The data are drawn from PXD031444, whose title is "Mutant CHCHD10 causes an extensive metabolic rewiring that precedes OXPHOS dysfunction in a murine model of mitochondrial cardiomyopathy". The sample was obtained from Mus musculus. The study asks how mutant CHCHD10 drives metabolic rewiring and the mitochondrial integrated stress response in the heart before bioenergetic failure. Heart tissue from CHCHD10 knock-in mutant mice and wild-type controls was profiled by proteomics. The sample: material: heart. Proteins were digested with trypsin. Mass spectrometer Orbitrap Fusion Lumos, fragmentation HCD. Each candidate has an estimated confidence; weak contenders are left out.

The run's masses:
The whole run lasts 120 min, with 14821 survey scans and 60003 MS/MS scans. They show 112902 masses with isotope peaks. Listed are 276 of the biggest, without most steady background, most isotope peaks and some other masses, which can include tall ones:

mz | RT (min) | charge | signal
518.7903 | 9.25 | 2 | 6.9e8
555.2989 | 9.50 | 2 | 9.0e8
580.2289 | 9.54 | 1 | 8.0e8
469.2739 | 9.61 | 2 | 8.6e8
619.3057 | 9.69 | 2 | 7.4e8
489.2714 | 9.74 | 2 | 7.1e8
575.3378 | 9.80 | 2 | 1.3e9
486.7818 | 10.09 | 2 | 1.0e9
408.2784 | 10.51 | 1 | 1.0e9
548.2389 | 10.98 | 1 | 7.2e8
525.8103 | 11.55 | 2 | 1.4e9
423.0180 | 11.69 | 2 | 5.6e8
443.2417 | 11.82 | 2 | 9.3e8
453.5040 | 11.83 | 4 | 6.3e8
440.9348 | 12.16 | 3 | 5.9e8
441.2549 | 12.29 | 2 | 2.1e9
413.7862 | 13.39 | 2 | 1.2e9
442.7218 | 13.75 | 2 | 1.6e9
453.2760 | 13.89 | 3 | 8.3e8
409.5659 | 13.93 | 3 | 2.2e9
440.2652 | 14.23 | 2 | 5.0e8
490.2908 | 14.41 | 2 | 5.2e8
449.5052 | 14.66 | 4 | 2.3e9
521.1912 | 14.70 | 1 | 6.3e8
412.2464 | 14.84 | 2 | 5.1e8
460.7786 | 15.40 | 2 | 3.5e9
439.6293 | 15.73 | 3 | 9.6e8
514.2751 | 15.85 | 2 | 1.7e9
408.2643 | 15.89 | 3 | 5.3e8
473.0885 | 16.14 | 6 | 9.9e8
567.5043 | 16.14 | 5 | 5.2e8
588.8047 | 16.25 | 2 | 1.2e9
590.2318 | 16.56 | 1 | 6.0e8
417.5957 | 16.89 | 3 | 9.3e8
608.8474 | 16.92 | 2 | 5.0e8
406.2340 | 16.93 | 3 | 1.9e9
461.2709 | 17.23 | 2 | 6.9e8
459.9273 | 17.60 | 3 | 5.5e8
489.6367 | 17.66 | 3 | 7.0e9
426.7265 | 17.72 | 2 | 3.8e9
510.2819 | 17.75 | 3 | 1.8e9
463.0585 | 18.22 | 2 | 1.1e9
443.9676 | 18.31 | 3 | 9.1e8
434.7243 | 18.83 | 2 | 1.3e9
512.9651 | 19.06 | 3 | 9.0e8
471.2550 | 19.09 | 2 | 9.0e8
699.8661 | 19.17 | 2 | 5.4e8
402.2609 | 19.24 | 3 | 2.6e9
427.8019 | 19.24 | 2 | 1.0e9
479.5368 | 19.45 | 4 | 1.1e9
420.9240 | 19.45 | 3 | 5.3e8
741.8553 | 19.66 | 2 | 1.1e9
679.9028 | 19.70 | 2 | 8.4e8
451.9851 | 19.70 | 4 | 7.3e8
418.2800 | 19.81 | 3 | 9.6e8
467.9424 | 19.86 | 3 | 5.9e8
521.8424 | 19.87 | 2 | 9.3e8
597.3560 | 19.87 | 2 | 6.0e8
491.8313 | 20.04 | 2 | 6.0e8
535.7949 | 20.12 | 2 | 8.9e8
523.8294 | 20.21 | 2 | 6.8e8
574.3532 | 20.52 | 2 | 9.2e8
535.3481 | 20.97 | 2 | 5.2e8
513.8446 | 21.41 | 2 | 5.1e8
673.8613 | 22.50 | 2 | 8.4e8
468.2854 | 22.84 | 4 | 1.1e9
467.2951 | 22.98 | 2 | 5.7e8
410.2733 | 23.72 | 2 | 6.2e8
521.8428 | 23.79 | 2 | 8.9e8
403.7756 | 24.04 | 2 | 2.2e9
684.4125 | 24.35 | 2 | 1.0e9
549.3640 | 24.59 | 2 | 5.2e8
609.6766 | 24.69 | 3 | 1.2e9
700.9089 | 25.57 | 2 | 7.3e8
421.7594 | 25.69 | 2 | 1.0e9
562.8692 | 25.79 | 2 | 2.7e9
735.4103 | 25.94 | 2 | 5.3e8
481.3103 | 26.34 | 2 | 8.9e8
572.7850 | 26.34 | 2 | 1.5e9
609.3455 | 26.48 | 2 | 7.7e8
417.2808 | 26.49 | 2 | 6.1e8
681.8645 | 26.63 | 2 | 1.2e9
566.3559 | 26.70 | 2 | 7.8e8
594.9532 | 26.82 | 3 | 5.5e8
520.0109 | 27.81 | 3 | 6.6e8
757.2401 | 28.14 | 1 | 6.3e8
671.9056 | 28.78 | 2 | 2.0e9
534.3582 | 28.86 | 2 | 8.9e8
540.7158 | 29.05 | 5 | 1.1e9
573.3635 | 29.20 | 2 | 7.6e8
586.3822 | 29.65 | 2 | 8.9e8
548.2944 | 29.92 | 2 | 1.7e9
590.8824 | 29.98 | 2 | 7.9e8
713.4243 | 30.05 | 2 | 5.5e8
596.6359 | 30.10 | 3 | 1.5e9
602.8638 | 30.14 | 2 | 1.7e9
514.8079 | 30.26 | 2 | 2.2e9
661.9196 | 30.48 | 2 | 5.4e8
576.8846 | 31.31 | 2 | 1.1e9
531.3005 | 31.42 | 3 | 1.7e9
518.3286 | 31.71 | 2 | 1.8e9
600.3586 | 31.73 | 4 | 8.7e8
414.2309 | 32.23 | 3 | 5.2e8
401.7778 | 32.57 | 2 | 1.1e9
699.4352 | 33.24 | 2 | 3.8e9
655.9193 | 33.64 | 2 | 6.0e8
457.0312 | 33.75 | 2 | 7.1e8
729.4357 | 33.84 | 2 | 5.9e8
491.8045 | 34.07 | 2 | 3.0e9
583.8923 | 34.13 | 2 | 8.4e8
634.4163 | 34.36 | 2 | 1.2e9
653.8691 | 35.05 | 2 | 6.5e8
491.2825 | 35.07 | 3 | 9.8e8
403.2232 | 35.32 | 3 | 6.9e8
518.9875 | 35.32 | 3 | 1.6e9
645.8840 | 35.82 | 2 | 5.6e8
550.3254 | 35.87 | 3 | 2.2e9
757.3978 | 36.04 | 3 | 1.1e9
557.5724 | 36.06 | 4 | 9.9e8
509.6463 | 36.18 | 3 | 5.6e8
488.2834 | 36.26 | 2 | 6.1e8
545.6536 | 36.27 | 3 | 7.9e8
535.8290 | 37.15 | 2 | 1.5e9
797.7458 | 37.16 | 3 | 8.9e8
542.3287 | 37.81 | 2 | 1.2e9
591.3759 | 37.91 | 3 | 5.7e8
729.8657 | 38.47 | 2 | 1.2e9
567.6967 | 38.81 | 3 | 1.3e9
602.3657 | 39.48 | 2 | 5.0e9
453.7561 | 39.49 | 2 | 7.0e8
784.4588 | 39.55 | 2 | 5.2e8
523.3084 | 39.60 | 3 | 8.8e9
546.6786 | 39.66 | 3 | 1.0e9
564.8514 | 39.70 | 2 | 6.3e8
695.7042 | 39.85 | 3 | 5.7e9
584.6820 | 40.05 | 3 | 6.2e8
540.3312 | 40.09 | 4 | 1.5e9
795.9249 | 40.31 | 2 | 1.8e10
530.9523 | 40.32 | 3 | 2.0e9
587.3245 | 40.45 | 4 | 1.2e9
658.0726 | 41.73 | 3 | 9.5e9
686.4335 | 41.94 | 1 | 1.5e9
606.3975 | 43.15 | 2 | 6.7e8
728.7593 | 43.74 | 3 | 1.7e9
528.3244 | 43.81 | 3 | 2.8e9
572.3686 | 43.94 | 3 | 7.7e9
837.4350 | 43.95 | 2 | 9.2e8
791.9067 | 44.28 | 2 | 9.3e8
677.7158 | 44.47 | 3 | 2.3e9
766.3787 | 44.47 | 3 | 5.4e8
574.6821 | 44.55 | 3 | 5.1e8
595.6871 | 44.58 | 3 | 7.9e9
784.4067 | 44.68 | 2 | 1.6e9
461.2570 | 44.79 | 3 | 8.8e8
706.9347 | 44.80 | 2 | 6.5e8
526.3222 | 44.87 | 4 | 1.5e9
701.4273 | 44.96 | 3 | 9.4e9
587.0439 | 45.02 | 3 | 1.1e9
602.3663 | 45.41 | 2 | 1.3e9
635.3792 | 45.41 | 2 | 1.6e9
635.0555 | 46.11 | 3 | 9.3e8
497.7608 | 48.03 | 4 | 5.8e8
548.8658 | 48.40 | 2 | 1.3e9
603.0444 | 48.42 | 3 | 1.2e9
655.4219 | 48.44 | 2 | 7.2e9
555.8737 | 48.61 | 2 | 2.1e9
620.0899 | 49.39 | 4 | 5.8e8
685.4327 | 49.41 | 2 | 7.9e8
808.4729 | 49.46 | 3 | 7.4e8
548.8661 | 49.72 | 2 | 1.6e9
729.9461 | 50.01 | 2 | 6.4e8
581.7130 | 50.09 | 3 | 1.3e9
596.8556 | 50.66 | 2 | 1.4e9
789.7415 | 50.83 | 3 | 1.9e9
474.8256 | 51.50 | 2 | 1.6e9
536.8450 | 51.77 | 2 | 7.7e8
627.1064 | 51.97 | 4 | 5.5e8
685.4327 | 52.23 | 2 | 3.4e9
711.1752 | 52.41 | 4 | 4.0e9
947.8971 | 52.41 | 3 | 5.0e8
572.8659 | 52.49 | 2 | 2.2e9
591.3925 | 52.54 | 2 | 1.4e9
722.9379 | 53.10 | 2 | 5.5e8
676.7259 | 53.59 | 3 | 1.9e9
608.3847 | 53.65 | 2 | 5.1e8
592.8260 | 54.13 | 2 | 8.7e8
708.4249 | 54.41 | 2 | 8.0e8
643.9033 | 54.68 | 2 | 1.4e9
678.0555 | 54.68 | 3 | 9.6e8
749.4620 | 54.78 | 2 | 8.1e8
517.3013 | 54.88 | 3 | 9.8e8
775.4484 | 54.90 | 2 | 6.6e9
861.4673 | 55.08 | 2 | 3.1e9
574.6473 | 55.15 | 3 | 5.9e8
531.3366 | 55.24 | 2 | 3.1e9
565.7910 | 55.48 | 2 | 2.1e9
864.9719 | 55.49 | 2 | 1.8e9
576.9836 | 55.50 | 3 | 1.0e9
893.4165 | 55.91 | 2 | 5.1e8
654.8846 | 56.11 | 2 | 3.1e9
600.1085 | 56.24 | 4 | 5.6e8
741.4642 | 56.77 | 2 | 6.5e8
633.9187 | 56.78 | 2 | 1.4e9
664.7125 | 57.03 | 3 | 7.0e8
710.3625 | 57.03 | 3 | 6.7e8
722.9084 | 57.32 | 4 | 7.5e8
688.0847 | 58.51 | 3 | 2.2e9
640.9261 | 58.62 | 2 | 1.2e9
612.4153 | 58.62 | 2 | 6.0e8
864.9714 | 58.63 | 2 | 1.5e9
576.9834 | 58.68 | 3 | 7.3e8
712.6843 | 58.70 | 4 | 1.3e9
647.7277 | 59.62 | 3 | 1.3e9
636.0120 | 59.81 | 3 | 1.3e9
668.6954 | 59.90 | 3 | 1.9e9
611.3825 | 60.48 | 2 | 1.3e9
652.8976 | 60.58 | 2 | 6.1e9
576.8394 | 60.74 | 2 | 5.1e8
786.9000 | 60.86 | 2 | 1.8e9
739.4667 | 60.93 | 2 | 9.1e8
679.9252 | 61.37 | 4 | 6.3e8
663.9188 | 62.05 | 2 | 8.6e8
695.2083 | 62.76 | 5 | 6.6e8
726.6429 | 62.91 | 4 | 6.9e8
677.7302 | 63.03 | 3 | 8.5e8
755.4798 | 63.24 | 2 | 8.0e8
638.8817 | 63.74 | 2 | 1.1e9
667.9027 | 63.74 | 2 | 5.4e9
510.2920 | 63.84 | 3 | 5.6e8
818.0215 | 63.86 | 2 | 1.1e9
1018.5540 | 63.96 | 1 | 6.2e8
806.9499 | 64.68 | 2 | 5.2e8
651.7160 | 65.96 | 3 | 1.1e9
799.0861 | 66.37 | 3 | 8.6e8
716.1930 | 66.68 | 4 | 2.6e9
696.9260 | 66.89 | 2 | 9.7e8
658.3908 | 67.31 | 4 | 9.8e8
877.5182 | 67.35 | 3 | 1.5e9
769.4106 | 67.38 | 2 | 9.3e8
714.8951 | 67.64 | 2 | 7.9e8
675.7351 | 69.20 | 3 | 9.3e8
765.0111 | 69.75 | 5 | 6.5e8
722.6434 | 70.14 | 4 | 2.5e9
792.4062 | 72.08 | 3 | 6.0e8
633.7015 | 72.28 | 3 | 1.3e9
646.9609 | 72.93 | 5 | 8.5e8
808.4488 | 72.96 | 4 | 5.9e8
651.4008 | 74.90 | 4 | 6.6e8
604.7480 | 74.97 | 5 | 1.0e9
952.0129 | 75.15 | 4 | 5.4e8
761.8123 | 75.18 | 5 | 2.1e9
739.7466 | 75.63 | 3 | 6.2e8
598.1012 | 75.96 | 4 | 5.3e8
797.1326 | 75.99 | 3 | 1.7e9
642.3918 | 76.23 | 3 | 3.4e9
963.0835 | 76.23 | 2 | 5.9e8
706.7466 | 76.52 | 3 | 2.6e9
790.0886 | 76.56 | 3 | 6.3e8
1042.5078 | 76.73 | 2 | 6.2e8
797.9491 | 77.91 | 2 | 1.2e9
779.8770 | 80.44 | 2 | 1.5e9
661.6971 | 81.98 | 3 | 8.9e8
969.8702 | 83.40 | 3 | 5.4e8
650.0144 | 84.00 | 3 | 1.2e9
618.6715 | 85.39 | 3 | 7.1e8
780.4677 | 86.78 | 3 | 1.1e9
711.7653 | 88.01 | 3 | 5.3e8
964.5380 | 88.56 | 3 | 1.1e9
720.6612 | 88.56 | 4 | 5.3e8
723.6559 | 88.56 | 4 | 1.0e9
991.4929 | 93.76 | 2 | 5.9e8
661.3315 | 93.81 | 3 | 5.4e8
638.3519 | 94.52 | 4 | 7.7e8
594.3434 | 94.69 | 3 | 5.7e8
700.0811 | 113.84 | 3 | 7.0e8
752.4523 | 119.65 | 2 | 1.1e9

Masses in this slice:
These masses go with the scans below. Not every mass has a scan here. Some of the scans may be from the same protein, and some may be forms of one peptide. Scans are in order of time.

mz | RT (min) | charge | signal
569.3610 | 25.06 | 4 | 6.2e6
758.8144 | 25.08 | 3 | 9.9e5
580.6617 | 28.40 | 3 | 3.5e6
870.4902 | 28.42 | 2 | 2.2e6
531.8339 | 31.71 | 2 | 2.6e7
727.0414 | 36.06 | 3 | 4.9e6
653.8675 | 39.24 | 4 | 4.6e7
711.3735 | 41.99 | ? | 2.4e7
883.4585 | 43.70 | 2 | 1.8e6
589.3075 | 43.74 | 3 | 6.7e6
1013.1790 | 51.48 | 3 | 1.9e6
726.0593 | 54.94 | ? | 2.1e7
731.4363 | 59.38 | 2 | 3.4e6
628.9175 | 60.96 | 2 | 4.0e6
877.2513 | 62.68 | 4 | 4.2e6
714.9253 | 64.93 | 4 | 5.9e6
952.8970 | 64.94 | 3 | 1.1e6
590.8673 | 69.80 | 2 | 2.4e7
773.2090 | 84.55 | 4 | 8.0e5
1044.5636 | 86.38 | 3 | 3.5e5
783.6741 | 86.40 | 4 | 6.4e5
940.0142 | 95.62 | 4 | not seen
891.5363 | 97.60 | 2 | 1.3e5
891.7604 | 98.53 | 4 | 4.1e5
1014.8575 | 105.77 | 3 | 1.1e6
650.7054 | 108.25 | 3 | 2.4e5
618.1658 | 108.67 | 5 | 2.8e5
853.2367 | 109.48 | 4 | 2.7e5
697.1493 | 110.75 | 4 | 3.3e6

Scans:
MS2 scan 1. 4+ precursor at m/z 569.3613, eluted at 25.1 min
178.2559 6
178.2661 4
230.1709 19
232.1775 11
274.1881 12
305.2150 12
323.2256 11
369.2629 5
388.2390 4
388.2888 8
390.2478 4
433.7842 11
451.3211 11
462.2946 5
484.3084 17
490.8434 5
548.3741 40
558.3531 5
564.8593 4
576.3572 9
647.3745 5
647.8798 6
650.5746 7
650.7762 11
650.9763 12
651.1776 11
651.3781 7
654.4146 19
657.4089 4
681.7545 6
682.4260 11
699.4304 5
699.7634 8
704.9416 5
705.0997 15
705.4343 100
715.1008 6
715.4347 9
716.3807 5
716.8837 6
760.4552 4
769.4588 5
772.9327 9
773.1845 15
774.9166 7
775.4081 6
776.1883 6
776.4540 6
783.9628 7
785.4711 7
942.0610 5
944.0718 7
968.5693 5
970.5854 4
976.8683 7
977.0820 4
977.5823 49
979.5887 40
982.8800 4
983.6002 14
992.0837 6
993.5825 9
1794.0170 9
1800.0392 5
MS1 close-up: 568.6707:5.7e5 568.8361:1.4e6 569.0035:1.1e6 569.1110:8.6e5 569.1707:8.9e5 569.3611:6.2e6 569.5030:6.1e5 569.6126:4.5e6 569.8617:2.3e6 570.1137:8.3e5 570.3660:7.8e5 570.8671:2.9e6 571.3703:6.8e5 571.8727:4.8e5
Match: (+304.21)-K(+304.21)ETPTEK(+304.21)PK(+304.21)
How sure: almost certain, 99%
Source protein: Neurofilament heavy polypeptide (Nefh, P19246)
Explained peaks: 305.2150 cleaved tag | 369.2629 b1++ | 433.7842 b2++ | 451.3211 y1 | 484.3084 b3++ | 490.8434 y3++ | 548.3741 y2 | 564.8593 precursor-H2O++++ | 576.3572 b7+++ | 647.8798 b6++ | 654.4146 y6++ | 704.9416 y7++ | 760.4552 y8-H2O++ | 769.4588 y8++

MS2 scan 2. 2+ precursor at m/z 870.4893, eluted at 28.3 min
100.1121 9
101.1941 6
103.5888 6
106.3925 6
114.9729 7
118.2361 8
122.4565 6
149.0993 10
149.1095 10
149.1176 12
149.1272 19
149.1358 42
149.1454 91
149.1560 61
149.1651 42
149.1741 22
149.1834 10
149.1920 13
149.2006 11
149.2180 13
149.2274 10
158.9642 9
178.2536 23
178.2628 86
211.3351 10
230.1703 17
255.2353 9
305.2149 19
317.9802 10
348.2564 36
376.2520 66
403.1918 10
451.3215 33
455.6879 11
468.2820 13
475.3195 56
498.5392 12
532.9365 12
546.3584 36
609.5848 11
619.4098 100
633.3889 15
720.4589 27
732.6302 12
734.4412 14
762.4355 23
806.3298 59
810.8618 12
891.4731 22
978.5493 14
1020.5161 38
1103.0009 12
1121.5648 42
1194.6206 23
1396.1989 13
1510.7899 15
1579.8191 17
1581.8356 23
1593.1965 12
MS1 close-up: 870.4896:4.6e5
Match: (+304.21)-AVASEEETPAK(+304.21)
How sure: almost certain, 99%
Source protein: Neurofilament heavy polypeptide (Nefh, P19246)
Explained peaks: 305.2149 cleaved tag | 348.2564 a1 | 376.2520 b1 | 451.3215 y1 | 475.3195 b2 | 546.3584 b3 | 619.4098 y3 | 633.3889 b4 | 720.4589 y4 | 734.4412 a5 | 762.4355 b5 | 891.4731 b6 | 978.5493 y6 | 1020.5161 b7 | 1121.5648 b8 | 1194.6206 y8

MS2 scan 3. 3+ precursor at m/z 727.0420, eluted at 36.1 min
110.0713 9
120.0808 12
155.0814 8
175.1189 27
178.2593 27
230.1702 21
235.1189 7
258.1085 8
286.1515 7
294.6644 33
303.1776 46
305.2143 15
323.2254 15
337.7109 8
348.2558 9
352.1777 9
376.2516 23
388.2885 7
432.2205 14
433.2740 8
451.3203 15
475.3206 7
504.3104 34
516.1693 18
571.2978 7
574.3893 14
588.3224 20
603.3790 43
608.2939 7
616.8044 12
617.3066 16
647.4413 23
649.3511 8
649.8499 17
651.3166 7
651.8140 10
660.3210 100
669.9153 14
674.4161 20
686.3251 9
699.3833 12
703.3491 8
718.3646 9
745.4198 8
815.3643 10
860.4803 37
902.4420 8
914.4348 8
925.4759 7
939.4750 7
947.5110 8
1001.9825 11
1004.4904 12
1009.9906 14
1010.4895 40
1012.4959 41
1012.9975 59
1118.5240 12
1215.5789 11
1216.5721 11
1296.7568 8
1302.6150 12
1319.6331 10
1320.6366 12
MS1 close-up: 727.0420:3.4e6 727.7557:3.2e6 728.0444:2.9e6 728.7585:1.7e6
Match: (+304.21)-AGAVAADSPGFVEDREQR
How sure: almost certain, 99%
Source protein: Complex I assembly factor TIMMDC1, mitochondrial (Timmdc1, Q8BUY5)
Explained peaks: 120.0808 imm. F | 155.0814 internal PG | 175.1189 y1 | 258.1085 internal EQ | 286.1515 y2-NH3 | 294.6644 y4++ | 303.1776 y2 | 305.2143 cleaved tag | 348.2558 a1 | 352.1777 y5++ | 376.2516 b1 | 432.2205 y3 | 433.2740 b2 | 504.3104 b3 | 571.2978 y4-NH3 | 588.3224 y4 | 603.3790 b4 | 608.2939 y10-NH3++ | 616.8044 y10++ | 617.3066 y10++ iso1 | 651.3166 y11-H2O++ | 651.8140 y11-NH3++ | 660.3210 y11++ | 674.4161 b5 | 686.3251 y5-NH3 | 703.3491 y5 | 815.3643 y6-NH3 | 860.4803 b7 | 902.4420 y17++ | 914.4348 y7-NH3 | 947.5110 b8 | 1118.5240 y9-NH3 | 1215.5789 y10-NH3 | 1216.5721 y10-NH3 iso1 | 1302.6150 y11-NH3 | 1319.6331 y11 | 1320.6366 y11 iso1

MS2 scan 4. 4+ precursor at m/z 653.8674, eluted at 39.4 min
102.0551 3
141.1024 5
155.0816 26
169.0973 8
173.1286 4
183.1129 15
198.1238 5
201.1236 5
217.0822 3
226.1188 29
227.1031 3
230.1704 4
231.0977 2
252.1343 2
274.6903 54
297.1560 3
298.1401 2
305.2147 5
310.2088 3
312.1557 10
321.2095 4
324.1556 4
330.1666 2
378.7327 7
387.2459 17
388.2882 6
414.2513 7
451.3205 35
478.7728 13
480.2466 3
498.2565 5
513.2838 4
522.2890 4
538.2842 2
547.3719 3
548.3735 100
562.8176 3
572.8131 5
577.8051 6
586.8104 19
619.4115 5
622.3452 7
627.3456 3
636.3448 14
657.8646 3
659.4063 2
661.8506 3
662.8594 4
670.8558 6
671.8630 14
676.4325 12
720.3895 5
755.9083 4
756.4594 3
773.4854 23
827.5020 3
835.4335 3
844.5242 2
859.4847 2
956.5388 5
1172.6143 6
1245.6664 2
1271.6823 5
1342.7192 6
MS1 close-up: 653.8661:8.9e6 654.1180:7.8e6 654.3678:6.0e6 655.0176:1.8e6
Match: unknown

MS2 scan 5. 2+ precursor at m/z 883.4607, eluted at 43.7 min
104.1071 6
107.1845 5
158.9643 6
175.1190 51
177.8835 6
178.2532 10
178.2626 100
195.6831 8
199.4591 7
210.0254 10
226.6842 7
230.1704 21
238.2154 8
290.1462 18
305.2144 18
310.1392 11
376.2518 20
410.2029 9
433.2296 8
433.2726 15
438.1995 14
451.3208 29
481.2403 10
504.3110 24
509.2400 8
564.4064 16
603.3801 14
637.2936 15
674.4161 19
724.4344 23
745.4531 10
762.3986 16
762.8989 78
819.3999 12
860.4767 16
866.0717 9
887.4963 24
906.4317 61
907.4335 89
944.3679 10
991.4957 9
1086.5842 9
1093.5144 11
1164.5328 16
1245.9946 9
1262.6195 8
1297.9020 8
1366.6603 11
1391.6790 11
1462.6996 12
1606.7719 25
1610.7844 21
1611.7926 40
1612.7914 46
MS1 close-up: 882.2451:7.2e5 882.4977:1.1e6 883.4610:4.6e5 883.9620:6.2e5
Against scan 3, this peptide measures about 413.20 Da lighter. The peaks in common include scan 3's b1, b2, b3, b4, b5, b7 and y1. Shifted by that mass, divided by the ion's charge: scan 3's y5 to 290.1462 (y2 here), y10++ to 410.2029 (y7++ here), y11 to 906.4317 (y8 here).
Match: (+304.21)-AGAVAADSPGFVEDR
How sure: almost certain, 99%
Source protein: Complex I assembly factor TIMMDC1, mitochondrial (Timmdc1, Q8BUY5)
Explained peaks: 175.1190 y1 | 290.1462 y2 | 305.2144 cleaved tag | 376.2518 b1 | 410.2029 y7++ | 433.2726 b2 | 504.3110 b3 | 603.3801 b4 | 674.4161 b5 | 745.4531 b6 | 819.3999 y7 | 860.4767 b7 | 906.4317 y8

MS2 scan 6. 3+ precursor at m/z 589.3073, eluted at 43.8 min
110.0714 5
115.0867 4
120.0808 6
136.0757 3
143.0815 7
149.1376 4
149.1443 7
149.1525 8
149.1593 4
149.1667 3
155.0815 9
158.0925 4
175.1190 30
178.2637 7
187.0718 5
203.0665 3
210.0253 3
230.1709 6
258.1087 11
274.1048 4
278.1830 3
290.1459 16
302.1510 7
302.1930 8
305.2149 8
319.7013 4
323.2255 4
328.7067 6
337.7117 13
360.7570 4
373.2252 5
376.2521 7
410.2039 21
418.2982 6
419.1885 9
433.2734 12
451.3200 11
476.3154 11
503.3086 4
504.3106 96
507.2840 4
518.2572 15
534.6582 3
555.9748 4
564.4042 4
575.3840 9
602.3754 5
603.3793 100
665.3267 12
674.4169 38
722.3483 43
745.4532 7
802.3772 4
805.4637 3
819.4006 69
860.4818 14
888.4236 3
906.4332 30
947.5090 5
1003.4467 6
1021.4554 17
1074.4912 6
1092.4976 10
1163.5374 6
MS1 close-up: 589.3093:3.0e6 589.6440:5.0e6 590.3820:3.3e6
The same neutral mass as scan 5, in a different charge state and at about the same time. The peaks in common include that scan's b5, b6, b7, y1, y2, y7, y7++ and y8.
Match: (+304.21)-AGAVAADSPGFVEDR
How sure: almost certain, 99%
Source protein: Complex I assembly factor TIMMDC1, mitochondrial (Timmdc1, Q8BUY5)
Explained peaks: 115.0867 internal AA-CO | 120.0808 imm. F | 143.0815 internal AA | 155.0815 internal PG | 158.0925 y1-NH3 | 175.1190 y1 | 187.0718 internal AD | 203.0665 internal DS | 258.1087 internal AAD | 274.1048 internal ADS | 290.1459 y2 | 302.1510 internal PGF | 305.2149 cleaved tag | 376.2521 b1 | 410.2039 y7++ | 419.1885 y3 | 433.2734 b2 | 476.3154 a3 | 504.3106 b3 | 518.2572 y4 | 575.3840 a4 | 603.3793 b4 | 665.3267 y5 | 674.4169 b5 | 722.3483 y6 | 745.4532 b6 | 802.3772 y7-NH3 | 819.4006 y7 | 860.4818 b7 | 888.4236 y8-H2O | 906.4332 y8 | 947.5090 b8 | 1003.4467 y9-H2O | 1021.4554 y9 | 1074.4912 y10-H2O | 1092.4976 y10 | 1163.5374 y11

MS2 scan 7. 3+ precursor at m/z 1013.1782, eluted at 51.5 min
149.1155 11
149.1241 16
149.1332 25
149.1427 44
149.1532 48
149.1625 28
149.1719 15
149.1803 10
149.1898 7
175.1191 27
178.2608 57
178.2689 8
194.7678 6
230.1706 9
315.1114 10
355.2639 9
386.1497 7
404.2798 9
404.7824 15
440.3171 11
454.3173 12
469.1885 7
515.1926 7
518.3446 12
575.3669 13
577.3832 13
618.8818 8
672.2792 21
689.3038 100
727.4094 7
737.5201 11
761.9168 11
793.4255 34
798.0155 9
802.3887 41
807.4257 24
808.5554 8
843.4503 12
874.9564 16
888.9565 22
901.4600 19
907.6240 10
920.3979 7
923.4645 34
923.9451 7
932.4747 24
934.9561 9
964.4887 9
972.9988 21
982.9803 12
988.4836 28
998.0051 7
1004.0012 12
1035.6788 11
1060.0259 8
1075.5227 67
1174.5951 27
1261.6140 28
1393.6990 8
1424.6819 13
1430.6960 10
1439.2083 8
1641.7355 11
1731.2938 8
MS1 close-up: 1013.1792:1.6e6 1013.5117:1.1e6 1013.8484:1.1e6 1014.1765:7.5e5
Match: (+304.21)-K(+304.21)AVQNSC(+57.02)GC(+57.02)YSVSSVLPGC(+57.02)AER
How sure: almost certain, 99%
Source protein: Ig-like domain-containing protein (Q9DCD9)
Explained peaks: 175.1191 y1 | 315.1114 internal PGC(+57.02) | 386.1497 internal PGC(+57.02)A | 404.7824 b2++ | 454.3173 b3++ | 515.1926 internal PGC(+57.02)AE | 518.3446 b4++ | 575.3669 b5++ | 618.8818 b6++ | 672.2792 y6-NH3 | 689.3038 y6 | 727.4094 b8++ | 737.5201 b1 | 802.3887 y7 | 807.4257 b9++ | 808.5554 b2 | 888.9565 b10++ | 901.4600 y8 | 907.6240 b3 | 923.4645 b11-H2O++ | 932.4747 b11++ | 972.9988 b12-H2O++ | 988.4836 y9 | 1035.6788 b4 | 1060.0259 b14-H2O++ | 1075.5227 y10 | 1174.5951 y11 | 1261.6140 y12 | 1424.6819 y13 | 1641.7355 y15

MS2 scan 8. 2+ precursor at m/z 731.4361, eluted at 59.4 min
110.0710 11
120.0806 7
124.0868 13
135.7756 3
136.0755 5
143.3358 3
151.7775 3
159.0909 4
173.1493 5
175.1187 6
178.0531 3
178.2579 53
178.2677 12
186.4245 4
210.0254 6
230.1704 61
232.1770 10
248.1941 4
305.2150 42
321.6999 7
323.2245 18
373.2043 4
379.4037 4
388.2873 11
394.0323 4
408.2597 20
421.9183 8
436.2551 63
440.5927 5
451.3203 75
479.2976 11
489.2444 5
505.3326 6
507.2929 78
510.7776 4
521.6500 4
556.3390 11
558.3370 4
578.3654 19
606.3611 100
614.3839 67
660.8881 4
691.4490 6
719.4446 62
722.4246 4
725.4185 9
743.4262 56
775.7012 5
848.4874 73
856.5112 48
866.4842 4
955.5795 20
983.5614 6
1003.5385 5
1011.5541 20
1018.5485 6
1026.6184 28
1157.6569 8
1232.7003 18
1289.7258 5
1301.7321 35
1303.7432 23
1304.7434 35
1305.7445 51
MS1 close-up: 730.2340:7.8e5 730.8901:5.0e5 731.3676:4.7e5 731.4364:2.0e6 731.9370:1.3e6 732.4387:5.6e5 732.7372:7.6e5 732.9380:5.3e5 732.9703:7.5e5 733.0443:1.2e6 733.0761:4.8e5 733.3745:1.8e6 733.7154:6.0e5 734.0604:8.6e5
Match: (+304.21)-MAVIEYK(+304.21)
How sure: almost certain, 99%
Source protein: Large ribosomal subunit protein bL17m (Mrpl17, Q9D8P4)
Explained peaks: 136.0755 imm. Y | 305.2150 cleaved tag | 408.2597 a1 | 436.2551 b1 | 451.3203 y1 | 479.2976 a2 | 507.2929 b2 | 578.3654 a3 | 606.3611 b3 | 614.3839 y2 | 691.4490 a4 | 719.4446 b4 | 722.4246 precursor-H2O++ | 725.4185 y3-H2O | 743.4262 y3 | 848.4874 b5 | 856.5112 y4 | 955.5795 y5 | 983.5614 a6 | 1011.5541 b6 | 1026.6184 y6

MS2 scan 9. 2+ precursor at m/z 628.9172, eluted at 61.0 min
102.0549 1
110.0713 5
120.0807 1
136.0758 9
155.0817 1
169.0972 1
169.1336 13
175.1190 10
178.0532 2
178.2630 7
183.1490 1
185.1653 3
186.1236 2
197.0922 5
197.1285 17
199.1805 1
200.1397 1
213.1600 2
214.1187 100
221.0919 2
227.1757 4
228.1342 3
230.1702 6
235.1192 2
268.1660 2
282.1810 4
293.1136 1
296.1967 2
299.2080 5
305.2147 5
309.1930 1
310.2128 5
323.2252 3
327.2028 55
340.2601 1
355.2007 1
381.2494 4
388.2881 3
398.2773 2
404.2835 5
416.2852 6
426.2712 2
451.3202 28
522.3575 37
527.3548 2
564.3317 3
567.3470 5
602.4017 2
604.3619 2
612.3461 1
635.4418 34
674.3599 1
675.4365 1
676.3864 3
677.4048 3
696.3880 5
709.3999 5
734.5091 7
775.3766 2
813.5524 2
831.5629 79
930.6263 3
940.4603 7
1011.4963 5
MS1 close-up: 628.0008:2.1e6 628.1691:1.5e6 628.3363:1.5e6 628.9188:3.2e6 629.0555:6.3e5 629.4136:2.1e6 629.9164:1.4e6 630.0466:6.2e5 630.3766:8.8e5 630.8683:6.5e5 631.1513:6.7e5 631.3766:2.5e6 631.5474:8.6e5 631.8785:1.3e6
Match: VNIVPVIAK(+304.21)
How sure: almost certain, 99%
Source protein: Septin-2 (Septin2, P42208) (or a close relative)
Explained peaks: 169.1336 internal VP-CO | 185.1653 internal IV-CO | 186.1236 a2 | 197.0922 b2-NH3 | 197.1285 internal VP | 200.1397 internal NI-CO | 213.1600 internal IV | 214.1187 b2 | 228.1342 internal NI | 296.1967 internal VPV | 299.2080 a3 | 305.2147 cleaved tag | 309.1930 b3-H2O | 310.2128 internal IVP | 327.2028 b3 | 381.2494 internal PVIA | 398.2773 a4 | 416.2852 y5++ | 426.2712 b4 | 451.3202 y1 | 522.3575 y2 | 635.4418 y3 | 734.5091 y4 | 831.5629 y5 | 930.6263 y6

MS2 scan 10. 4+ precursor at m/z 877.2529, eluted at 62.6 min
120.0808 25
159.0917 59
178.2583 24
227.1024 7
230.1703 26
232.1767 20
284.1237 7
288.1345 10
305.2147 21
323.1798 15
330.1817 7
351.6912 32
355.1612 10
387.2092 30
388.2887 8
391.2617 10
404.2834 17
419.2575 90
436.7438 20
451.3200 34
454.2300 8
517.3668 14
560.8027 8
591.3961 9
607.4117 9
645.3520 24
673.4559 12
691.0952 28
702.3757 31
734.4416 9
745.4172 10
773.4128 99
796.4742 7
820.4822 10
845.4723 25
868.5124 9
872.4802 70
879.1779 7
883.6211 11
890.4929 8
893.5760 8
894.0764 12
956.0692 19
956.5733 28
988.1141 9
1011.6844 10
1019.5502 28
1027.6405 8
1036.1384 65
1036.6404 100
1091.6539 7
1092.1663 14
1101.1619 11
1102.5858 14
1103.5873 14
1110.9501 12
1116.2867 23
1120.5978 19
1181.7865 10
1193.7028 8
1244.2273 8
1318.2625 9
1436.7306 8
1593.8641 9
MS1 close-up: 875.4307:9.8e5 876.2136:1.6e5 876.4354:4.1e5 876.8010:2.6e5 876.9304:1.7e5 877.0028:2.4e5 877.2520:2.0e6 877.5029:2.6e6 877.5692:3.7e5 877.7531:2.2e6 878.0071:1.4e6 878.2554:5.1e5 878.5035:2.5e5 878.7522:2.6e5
Match: (+304.21)-NPEGAVFTWEPSTGK(+304.21)DAVQK(+304.21)K(+304.21)
How sure: almost certain, 99%
Source protein: Ig-like domain-containing protein (Q9DCD9)
Explained peaks: 120.0808 imm. F | 159.0917 imm. W | 227.1024 internal PE | 284.1237 internal PEG | 288.1345 internal TW | 305.2147 cleaved tag | 355.1612 internal PEGA | 391.2617 a1 | 419.2575 b1 | 451.3200 y1 | 454.2300 internal PEGAV | 591.3961 y5++ | 645.3520 b3 | 691.0952 y11+++ | 702.3757 b4 | 745.4172 a5 | 773.4128 b5 | 872.4802 b6 | 883.6211 y2 | 890.4929 internal PSTGK(+304.21)D | 893.5760 y8++ | 894.0764 y8++ iso1 | 1011.6844 y3 | 1019.5502 b7 | 1036.1384 y11++ | 1036.6404 y11++ iso1 | 1091.6539 y12-H2O++ | 1102.5858 b8-H2O | 1103.5873 b8-H2O iso1 | 1120.5978 b8 | 1181.7865 y5 | 1193.7028 y13++ | 1244.2273 y14++

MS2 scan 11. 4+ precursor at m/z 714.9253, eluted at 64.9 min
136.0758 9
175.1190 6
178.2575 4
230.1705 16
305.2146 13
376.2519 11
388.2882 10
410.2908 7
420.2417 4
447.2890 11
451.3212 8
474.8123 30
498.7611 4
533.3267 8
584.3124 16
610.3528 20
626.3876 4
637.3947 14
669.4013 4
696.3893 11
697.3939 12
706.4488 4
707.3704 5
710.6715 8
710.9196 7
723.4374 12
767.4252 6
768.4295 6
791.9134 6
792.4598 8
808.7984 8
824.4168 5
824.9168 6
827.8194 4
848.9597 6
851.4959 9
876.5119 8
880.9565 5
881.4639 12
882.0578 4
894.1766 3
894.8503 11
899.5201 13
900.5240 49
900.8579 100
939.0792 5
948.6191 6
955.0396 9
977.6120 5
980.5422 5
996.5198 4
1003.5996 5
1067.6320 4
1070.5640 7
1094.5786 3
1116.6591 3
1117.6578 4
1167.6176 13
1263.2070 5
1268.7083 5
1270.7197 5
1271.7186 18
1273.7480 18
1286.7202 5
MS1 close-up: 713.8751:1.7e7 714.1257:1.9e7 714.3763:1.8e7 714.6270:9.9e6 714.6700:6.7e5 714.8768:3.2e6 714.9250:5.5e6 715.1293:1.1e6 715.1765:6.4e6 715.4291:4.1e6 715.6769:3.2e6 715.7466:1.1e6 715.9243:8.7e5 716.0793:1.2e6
Match: (+304.21)-AAYLQENGK(+304.21)PLDEVLRK(+304.21)
How sure: almost certain, 99%
Source protein: Annexin A1 (Anxa1, P10107)
Explained peaks: 136.0758 imm. Y | 305.2146 cleaved tag | 376.2519 b1 | 410.2908 y4++ | 447.2890 b2 | 451.3212 y1 | 474.8123 y5++ | 610.3528 b3 | 626.3876 y11+++ | 637.3947 y8++ | 669.4013 y12+++ | 710.6715 precursor-NH3++++ | 710.9196 precursor-NH3++++ iso1 | 723.4374 b4 | 792.4598 b9++ | 827.8194 y16+++ | 851.4959 b5 | 882.0578 y10++ | 939.0792 y11++ | 948.6191 y5 | 955.0396 b12++ | 980.5422 b6 | 1003.5996 y12++ | 1067.6320 y13++ | 1094.5786 b7

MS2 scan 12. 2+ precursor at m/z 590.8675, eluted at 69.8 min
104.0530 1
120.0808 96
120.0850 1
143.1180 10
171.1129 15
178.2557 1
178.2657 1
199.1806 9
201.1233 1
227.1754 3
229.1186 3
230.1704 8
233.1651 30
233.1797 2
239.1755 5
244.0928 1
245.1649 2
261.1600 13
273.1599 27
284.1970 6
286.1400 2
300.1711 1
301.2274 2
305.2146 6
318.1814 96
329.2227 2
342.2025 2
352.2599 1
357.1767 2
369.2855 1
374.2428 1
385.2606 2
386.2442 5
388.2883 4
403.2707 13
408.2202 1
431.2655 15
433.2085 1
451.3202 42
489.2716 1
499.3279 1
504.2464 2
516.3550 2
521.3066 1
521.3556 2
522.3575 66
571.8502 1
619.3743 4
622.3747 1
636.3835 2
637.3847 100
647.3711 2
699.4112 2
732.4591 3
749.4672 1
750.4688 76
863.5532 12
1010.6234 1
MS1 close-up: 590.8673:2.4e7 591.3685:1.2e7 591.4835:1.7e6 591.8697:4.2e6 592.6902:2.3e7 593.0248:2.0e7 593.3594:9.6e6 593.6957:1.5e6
Match: GLFIIDAK(+304.21)
How sure: almost certain, 99%
Source protein: Peroxiredoxin-2 (Prdx2, Q61171)
Explained peaks: 120.0808 imm. F | 143.1180 a2 | 171.1129 b2 | 199.1806 internal II-CO | 201.1233 internal ID-CO | 227.1754 internal II | 229.1186 internal ID | 233.1651 internal LF-CO | 261.1600 internal LF | 300.1711 b3-H2O | 305.2146 cleaved tag | 318.1814 b3 | 342.2025 internal IID | 374.2428 internal LFI | 403.2707 a4 | 431.2655 b4 | 451.3202 y1 | 489.2716 internal FIID | 522.3575 y2 | 619.3743 y3-H2O | 637.3847 y3 | 732.4591 y4-H2O | 750.4688 y4 | 863.5532 y5 | 1010.6234 y6

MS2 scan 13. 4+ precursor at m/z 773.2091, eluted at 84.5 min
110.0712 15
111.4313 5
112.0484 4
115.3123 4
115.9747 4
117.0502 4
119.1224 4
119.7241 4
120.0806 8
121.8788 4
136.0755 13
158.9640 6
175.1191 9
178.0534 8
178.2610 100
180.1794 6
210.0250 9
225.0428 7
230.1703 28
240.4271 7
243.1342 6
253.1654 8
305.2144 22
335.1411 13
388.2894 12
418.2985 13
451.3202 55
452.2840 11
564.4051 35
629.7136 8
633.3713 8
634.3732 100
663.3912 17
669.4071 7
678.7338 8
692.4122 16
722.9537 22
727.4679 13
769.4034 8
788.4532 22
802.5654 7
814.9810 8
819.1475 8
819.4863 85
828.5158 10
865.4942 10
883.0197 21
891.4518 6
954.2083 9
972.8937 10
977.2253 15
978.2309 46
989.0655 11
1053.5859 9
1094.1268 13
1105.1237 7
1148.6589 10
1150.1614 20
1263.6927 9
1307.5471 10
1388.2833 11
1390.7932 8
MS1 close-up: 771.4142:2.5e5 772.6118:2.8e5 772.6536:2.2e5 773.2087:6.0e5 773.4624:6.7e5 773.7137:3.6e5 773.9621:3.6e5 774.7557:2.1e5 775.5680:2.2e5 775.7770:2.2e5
Match: (+304.21)-LTDIRPIPDK(+304.21)EFVETYIK(+304.21)
How sure: almost certain, 99%
Source protein: Syndetin (Vps50, Q8CI71)
Explained peaks: 120.0806 imm. F | 136.0755 imm. Y | 305.2144 cleaved tag | 418.2985 b1 | 451.3202 y1 | 452.2840 b5++ | 564.4051 y2 | 629.7136 b11+++ | 634.3732 b3 | 663.3912 b9++ | 678.7338 b12+++ | 727.4679 y3 | 788.4532 b15+++ | 819.4863 y15+++ | 828.5158 y4 | 883.0197 y9++ | 989.0655 y11++ | 1094.1268 y13++

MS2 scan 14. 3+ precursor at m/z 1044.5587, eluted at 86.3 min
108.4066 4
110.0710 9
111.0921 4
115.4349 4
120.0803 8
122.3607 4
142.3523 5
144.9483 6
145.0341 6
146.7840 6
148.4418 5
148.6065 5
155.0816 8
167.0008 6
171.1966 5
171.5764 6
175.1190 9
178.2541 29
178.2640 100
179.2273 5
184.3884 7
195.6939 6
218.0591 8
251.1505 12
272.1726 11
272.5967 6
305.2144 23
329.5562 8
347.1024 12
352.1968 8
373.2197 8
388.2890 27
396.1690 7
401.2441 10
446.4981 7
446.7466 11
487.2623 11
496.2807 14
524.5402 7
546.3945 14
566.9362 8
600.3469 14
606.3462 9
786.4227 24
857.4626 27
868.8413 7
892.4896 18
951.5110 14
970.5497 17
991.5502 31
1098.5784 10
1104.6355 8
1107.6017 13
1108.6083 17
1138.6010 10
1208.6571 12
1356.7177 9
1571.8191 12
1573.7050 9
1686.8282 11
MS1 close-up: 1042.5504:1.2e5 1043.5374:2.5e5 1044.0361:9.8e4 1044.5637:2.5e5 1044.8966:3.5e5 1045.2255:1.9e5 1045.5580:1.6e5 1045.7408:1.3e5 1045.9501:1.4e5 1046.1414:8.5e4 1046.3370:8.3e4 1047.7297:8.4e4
Match: K(+304.21)LGC(+57.02)EVLGVSVDSQFTHLAWINTPR
How sure: almost certain, 98%
Source protein: Peroxiredoxin-2 (Prdx2, Q61171)
Explained peaks: 110.0710 imm. H | 120.0803 imm. F | 175.1190 y1 | 272.1726 y2 | 305.2144 cleaved tag | 347.1024 internal GC(+57.02)E | 352.1968 internal THL | 373.2197 y3 | 446.7466 b5++ | 487.2623 y4 | 496.2807 b6++ | 546.3945 b2 | 600.3469 y5 | 786.4227 y6 | 857.4626 y7 | 892.4896 b5 | 970.5497 y8 | 991.5502 b6 | 1104.6355 b7 | 1107.6017 y9 | 1108.6083 y9 iso1 | 1208.6571 y10

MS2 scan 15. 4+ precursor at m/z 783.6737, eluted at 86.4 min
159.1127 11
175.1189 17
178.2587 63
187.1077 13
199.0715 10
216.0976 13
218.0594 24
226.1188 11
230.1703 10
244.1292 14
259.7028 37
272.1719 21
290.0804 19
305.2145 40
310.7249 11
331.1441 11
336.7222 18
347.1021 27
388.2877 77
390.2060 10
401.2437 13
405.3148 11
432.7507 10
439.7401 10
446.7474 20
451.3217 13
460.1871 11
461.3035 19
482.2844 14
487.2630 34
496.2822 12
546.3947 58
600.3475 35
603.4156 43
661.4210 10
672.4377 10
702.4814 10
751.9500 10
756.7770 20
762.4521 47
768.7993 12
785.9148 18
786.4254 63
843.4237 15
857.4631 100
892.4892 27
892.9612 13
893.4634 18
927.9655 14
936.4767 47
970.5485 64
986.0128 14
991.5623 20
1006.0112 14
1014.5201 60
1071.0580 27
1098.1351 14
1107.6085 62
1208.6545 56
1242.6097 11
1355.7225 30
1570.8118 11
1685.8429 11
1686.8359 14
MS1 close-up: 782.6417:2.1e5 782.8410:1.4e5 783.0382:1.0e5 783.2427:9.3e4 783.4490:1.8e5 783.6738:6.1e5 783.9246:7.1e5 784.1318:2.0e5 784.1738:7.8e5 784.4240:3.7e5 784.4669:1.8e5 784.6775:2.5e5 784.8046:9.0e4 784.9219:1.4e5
The same neutral mass as scan 14, in a different charge state and at about the same time. The peaks in common include that scan's y2, y4, y5, y6, y7, y8, y9 and y10.
Match: K(+304.21)LGC(+57.02)EVLGVSVDSQFTHLAWINTPR
How sure: almost certain, 99%
Source protein: Peroxiredoxin-2 (Prdx2, Q61171)
Explained peaks: 159.1127 internal VS-CO | 175.1189 y1 | 187.1077 internal VS | 216.0976 internal SQ | 218.0594 internal GC(+57.02) | 226.1188 internal GVS-H2O | 244.1292 internal GVS | 272.1719 y2 | 290.0804 internal C(+57.02)E | 305.2145 cleaved tag | 331.1441 internal LGC(+57.02) | 347.1021 internal GC(+57.02)E | 405.3148 a1 | 446.7474 b5++ | 460.1871 internal LGC(+57.02)E | 487.2630 y4 | 496.2822 b6++ | 546.3947 b2 | 600.3475 y5 | 603.4156 b3 | 785.9148 y13++ | 786.4254 y6 | 843.4237 y14++ | 857.4631 y7 | 892.4892 b5 | 892.9612 y15++ | 893.4634 y15++ iso1 | 927.9655 y16-NH3++ | 936.4767 y16++ | 970.5485 y8 | 986.0128 y17++ | 991.5623 b6 | 1006.0112 y18-NH3++ | 1014.5201 y18++ | 1071.0580 y19++ | 1107.6085 y9 | 1208.6545 y10 | 1355.7225 y11 | 1570.8118 y13 | 1685.8429 y14 | 1686.8359 y14 iso1

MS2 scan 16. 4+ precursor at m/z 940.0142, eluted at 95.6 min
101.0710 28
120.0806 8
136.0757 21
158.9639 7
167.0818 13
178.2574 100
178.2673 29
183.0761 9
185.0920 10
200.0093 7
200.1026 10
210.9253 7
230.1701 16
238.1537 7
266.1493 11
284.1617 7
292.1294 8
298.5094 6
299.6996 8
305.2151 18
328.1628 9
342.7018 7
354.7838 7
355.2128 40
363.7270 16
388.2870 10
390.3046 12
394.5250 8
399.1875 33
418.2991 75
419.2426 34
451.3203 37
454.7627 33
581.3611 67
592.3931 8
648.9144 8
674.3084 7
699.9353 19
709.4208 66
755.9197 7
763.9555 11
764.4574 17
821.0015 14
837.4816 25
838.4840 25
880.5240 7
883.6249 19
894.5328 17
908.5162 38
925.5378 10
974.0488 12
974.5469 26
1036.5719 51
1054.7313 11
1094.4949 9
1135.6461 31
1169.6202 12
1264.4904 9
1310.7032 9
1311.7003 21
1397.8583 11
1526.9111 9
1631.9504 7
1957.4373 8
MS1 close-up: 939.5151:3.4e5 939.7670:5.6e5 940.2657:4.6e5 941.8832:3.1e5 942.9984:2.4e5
Match: (+304.21)-LYQQAQVPSVDFQC(+57.02)FLETNEGLK(+304.21)K(+304.21) isolated at M+2
How sure: highly likely, 95%
Alternatives: (+304.21)-LYQQAQVPSVDFQ(+0.98)C(+57.02)FLETNEGLK(+304.21)K(+304.21) isolated at M+1 (less likely, 5%)
Source protein: Trimethyllysine dioxygenase, mitochondrial (Tmlhe, Q91ZE0)
Explained peaks under the best match: 101.0710 imm. Q | 120.0806 imm. F | 136.0757 imm. Y | 167.0818 internal PS-H2O | 185.0920 internal PS | 200.1026 internal QA | 266.1493 internal VPS-H2O | 284.1617 internal VPS | 292.1294 internal YQ | 305.2151 cleaved tag | 328.1628 internal QQA | 390.3046 a1 | 399.1875 internal PSVD | 418.2991 b1 | 451.3203 y1 | 581.3611 b2 | 648.9144 y6++ | 709.4208 b3 | 763.9555 y8++ | 764.4574 y8++ iso1 | 837.4816 b4 | 838.4840 b4 iso1 | 880.5240 a5 | 883.6249 y2 | 908.5162 b5 | 974.0488 y11++ | 974.5469 y11++ iso1 | 1036.5719 b6 | 1135.6461 b7 | 1310.7032 y17++ | 1397.8583 y7 | 1526.9111 y8

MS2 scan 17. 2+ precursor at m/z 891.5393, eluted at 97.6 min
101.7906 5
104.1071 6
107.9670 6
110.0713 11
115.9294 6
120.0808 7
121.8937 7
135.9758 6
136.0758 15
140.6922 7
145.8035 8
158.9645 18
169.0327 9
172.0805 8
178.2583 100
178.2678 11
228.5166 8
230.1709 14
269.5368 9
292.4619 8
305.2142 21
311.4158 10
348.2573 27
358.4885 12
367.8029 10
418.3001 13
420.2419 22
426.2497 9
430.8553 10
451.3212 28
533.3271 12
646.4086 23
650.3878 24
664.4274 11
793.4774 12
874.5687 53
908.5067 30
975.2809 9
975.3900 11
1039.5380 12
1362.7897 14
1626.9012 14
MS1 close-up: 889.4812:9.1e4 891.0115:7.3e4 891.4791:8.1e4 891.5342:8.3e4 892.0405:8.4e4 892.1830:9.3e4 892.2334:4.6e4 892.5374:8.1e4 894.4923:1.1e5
Match: (+304.21)-DLLFDPLGGVK(+304.21)
How sure: almost certain, 99%
Source protein: Zinc finger CCCH type containing 7B (Zc3h7b, F8VPP8)
Explained peaks: 120.0808 imm. F | 305.2142 cleaved tag | 420.2419 b1 | 451.3212 y1 | 533.3271 b2 | 646.4086 b3 | 664.4274 y4 | 793.4774 b4 | 874.5687 y6 | 908.5067 b5

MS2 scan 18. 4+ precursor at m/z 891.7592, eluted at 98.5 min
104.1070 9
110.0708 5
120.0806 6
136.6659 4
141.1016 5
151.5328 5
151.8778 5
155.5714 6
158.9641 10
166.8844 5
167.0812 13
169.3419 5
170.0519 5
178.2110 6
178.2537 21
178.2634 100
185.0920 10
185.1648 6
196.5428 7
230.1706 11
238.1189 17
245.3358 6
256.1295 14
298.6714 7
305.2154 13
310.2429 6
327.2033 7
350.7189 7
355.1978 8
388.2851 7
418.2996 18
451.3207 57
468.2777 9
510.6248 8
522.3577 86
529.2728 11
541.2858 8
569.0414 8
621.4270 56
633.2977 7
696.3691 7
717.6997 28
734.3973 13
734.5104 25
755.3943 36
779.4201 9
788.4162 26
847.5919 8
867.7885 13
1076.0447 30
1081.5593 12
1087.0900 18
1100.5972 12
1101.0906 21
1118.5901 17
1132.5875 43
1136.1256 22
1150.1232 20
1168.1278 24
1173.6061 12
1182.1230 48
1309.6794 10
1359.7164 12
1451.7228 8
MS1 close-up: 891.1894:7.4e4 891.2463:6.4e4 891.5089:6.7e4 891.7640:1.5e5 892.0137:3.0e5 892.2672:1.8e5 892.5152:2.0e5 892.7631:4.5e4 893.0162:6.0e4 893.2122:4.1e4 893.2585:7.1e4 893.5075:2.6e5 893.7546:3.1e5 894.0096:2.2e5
Match: (+304.21)-RAFSEADM(+15.99)ERPLQELGLVPSAVLIVAK(+304.21)
How sure: highly likely, 90%
Source protein: UBX domain-containing protein 1 (Ubxn1, Q922Y1)
Explained peaks: 120.0806 imm. F | 167.0812 internal PS-H2O | 185.0920 internal PS | 238.1189 internal PSA-H2O | 256.1295 internal PSA | 305.2154 cleaved tag | 355.1978 internal VPSA | 451.3207 y1 | 522.3577 y2 | 541.2858 b7++ | 621.4270 y3 | 717.6997 b16+++ | 734.5104 y4 | 755.3943 b17+++ | 788.4162 b18+++ | 847.5919 y5 | 1076.0447 b16++ | 1081.5593 b7 | 1132.5875 b17++ | 1173.6061 b18-NH3++ | 1182.1230 b18++ | 1309.6794 b21++

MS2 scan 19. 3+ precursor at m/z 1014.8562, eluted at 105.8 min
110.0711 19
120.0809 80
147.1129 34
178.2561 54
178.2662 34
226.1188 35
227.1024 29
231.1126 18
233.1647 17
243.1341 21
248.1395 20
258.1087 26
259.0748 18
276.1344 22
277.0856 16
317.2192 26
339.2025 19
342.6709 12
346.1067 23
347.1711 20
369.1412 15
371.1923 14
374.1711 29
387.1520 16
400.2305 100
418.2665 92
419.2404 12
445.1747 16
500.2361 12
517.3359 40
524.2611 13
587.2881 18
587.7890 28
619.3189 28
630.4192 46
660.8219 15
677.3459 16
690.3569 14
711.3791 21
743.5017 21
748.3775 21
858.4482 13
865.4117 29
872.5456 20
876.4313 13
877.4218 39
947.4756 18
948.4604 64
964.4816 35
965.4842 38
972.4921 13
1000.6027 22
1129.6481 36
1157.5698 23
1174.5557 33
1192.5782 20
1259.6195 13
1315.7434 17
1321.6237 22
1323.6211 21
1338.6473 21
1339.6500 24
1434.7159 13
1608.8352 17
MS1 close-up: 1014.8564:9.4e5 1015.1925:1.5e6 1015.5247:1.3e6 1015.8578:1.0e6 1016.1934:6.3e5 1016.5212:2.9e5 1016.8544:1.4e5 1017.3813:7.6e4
Match: (+304.21)-MYSYVTE(+14.02)ELPQLINANFPVDPQR
How sure: less likely, 25%
Source protein: S-formylglutathione hydrolase (Esd, Q9R0P3), if the peptide is right
Explained peaks: 120.0809 imm. F | 339.2025 internal LPQ | 400.2305 y3 | 711.3791 y6 | 858.4482 y7 | 972.4921 y8 | 1157.5698 y10 | 1192.5782 b7 | 1321.6237 b8 | 1434.7159 b9

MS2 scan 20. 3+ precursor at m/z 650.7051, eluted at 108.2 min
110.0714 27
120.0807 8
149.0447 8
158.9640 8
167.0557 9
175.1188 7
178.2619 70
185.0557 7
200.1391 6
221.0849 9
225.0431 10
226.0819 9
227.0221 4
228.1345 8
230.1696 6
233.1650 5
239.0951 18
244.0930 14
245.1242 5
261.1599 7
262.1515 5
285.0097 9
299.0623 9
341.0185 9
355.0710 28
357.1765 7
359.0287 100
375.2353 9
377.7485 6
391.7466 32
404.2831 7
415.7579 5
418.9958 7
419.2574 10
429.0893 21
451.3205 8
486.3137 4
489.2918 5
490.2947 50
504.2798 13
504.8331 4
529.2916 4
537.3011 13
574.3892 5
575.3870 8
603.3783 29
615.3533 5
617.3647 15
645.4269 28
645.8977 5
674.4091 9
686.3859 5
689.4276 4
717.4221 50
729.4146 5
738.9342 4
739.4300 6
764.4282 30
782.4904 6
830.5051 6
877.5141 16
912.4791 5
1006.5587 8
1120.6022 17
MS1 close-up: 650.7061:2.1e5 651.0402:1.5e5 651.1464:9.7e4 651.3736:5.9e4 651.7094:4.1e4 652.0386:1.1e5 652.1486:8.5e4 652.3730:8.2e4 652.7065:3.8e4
Match: (+304.21)-NAININELFIEISR
How sure: almost certain, 99%
Source protein: Ras-related protein Rab-22A (Rab22a, P35285)
Explained peaks: 120.0807 imm. F | 175.1188 y1 | 245.1242 y2-NH3 | 262.1515 y2 | 357.1765 internal INE | 375.2353 y3 | 419.2574 b1 | 490.2947 b2 | 504.2798 y4 | 575.3870 a3 | 603.3783 b3 | 617.3647 y5 | 689.4276 a4 | 717.4221 b4 | 764.4282 y6 | 830.5051 b5 | 877.5141 y7 | 1006.5587 y8 | 1120.6022 y9

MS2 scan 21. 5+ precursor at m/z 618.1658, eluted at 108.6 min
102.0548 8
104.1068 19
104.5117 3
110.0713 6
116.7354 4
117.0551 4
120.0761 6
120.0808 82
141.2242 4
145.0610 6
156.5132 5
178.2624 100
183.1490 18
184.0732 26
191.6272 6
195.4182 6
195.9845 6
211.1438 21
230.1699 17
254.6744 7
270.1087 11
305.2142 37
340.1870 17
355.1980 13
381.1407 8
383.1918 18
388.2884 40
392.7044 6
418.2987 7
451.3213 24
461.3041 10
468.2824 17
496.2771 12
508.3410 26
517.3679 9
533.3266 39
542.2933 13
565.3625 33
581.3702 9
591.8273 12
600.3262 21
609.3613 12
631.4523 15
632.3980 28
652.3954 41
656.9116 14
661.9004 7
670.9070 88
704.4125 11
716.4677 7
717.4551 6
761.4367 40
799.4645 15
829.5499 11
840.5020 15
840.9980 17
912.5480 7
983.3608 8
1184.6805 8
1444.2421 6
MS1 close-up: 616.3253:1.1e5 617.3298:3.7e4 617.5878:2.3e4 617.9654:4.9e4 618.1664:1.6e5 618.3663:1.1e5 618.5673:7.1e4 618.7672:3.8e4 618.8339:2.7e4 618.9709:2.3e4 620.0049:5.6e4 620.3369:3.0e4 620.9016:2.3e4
Match: no peptide assigned

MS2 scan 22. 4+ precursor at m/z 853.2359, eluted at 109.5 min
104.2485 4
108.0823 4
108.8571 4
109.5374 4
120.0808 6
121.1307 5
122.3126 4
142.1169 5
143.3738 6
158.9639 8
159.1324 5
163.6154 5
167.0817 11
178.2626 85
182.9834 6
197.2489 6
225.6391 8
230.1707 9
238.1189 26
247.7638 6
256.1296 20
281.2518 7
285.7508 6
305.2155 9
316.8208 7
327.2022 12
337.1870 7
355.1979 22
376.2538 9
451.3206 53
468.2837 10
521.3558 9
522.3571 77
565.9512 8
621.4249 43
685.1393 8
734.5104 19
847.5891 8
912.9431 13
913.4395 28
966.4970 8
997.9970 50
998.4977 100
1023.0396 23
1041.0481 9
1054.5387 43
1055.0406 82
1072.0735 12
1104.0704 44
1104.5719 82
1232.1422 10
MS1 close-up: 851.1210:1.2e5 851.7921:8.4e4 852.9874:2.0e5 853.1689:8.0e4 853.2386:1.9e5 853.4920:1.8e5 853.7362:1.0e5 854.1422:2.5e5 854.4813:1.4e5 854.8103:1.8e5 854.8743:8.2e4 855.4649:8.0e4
Match: (+304.21)-AFSEADM(+15.99)ERPLQELGLVPSAVLIVAK(+304.21) isolated at M+2
How sure: highly likely, 85%
Alternatives: (+304.21)-AFSEADMERP(+15.99)LQELGLVPSAVLIVAK(+304.21) isolated at M+2 (less likely, 5%)
Source protein: UBX domain-containing protein 1 (Ubxn1, Q922Y1)
Explained peaks under the best match: 120.0808 imm. F | 238.1189 internal PSA-H2O | 256.1296 internal PSA | 305.2155 cleaved tag | 355.1979 internal VPSA | 376.2538 b1 | 451.3206 y1 | 468.2837 internal PSAVL | 522.3571 y2 | 621.4249 y3 | 734.5104 y4 | 847.5891 y5 | 912.9431 b13++ | 913.4395 b13++ iso1 | 997.9970 b15++ | 998.4977 b15++ iso1 | 1054.5387 b16++ | 1055.0406 b16++ iso1 | 1104.0704 b17++ | 1104.5719 b17++ iso1

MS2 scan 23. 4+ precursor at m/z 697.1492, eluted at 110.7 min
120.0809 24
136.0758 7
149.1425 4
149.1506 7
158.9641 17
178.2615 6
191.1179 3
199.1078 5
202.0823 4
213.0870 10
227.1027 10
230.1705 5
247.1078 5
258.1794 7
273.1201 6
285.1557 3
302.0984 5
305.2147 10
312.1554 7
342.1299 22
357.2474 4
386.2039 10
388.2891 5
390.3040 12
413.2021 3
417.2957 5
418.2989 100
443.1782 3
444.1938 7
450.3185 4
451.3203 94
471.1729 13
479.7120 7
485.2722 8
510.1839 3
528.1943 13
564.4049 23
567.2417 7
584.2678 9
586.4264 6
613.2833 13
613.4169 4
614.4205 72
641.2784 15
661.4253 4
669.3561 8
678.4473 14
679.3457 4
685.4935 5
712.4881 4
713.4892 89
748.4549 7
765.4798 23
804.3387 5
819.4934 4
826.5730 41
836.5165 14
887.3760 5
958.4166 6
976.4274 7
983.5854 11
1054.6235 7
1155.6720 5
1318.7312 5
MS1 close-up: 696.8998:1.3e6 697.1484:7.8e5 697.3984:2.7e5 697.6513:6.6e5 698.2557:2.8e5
Match: not identified

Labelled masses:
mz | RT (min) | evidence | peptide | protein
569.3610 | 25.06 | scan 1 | (+304.21)-K(+304.21)ETPTEK(+304.21)PK(+304.21) | Nefh
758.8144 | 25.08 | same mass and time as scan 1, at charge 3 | (+304.21)-K(+304.21)ETPTEK(+304.21)PK(+304.21) | Nefh
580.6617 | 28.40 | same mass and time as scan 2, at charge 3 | (+304.21)-AVASEEETPAK(+304.21) | Nefh
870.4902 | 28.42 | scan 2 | (+304.21)-AVASEEETPAK(+304.21) | Nefh
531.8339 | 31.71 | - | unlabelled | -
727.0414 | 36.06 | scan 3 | (+304.21)-AGAVAADSPGFVEDREQR | Timmdc1
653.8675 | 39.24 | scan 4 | unlabelled | -
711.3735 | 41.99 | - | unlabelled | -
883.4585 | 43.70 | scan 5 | (+304.21)-AGAVAADSPGFVEDR | Timmdc1
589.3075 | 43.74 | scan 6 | (+304.21)-AGAVAADSPGFVEDR | Timmdc1
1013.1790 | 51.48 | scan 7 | (+304.21)-K(+304.21)AVQNSC(+57.02)GC(+57.02)YSVSSVLPGC(+57.02)AER | Ig-like domain-containing protein (Q9DCD9)
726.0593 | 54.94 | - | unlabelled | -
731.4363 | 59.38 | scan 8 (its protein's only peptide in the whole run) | (+304.21)-MAVIEYK(+304.21) | Mrpl17 (rests on one peptide)
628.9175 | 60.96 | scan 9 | VNIVPVIAK(+304.21) | Septin2 (or a close relative)
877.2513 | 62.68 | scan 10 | (+304.21)-NPEGAVFTWEPSTGK(+304.21)DAVQK(+304.21)K(+304.21) | Ig-like domain-containing protein (Q9DCD9)
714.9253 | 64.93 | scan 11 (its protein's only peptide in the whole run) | (+304.21)-AAYLQENGK(+304.21)PLDEVLRK(+304.21) | Anxa1 (rests on one peptide)
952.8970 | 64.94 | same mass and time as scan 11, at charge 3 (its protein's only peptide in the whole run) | (+304.21)-AAYLQENGK(+304.21)PLDEVLRK(+304.21) | Anxa1 (rests on one peptide)
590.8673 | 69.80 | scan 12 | GLFIIDAK(+304.21) | Prdx2
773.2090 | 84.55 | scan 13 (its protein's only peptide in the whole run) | (+304.21)-LTDIRPIPDK(+304.21)EFVETYIK(+304.21) | Vps50 (rests on one peptide)
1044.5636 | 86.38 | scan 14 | K(+304.21)LGC(+57.02)EVLGVSVDSQFTHLAWINTPR | Prdx2
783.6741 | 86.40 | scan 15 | K(+304.21)LGC(+57.02)EVLGVSVDSQFTHLAWINTPR | Prdx2
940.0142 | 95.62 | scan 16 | (+304.21)-LYQQAQVPSVDFQC(+57.02)FLETNEGLK(+304.21)K(+304.21) isolated at M+2 | Tmlhe
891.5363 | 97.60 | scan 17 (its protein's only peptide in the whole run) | (+304.21)-DLLFDPLGGVK(+304.21) | Zc3h7b (rests on one peptide)
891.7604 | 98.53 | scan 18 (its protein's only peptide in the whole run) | (+304.21)-RAFSEADM(+15.99)ERPLQELGLVPSAVLIVAK(+304.21) | Ubxn1 (rests on one peptide)
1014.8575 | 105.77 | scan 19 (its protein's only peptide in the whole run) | (+304.21)-MYSYVTE(+14.02)ELPQLINANFPVDPQR (only a guess) | Esd, if the peptide is right (rests on one peptide)
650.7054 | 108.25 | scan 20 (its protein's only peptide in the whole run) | (+304.21)-NAININELFIEISR | Rab22a (rests on one peptide)
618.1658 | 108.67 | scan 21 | unlabelled | -
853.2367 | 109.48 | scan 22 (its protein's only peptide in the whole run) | (+304.21)-AFSEADM(+15.99)ERPLQELGLVPSAVLIVAK(+304.21) isolated at M+2 (site uncertain) | Ubxn1 (rests on one peptide)
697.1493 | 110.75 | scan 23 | unlabelled | -

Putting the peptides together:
- Scans 1 and 2: 2 peptides of Neurofilament heavy polypeptide (Nefh, P19246). These scans cover residues 937-945 and 962-972 of its 1090 residues.
- Scans 3, 5 and 6: 2 peptides of Complex I assembly factor TIMMDC1, mitochondrial (Timmdc1, Q8BUY5). These scans cover residues 25-42 of its 285 residues.
- Scans 7 and 10: 2 peptides of Ig-like domain-containing protein (Q9DCD9). These scans cover residues 227-268 of its 426 residues.
- Scans 12, 14 and 15: 2 peptides of Peroxiredoxin-2 (Prdx2, Q61171). These scans cover residues 67-91 and 128-135 of its 198 residues.
- Scans 18 and 22: 2 peptides of UBX domain-containing protein 1 (Ubxn1, Q922Y1). These scans cover residues 267-293 of its 297 residues.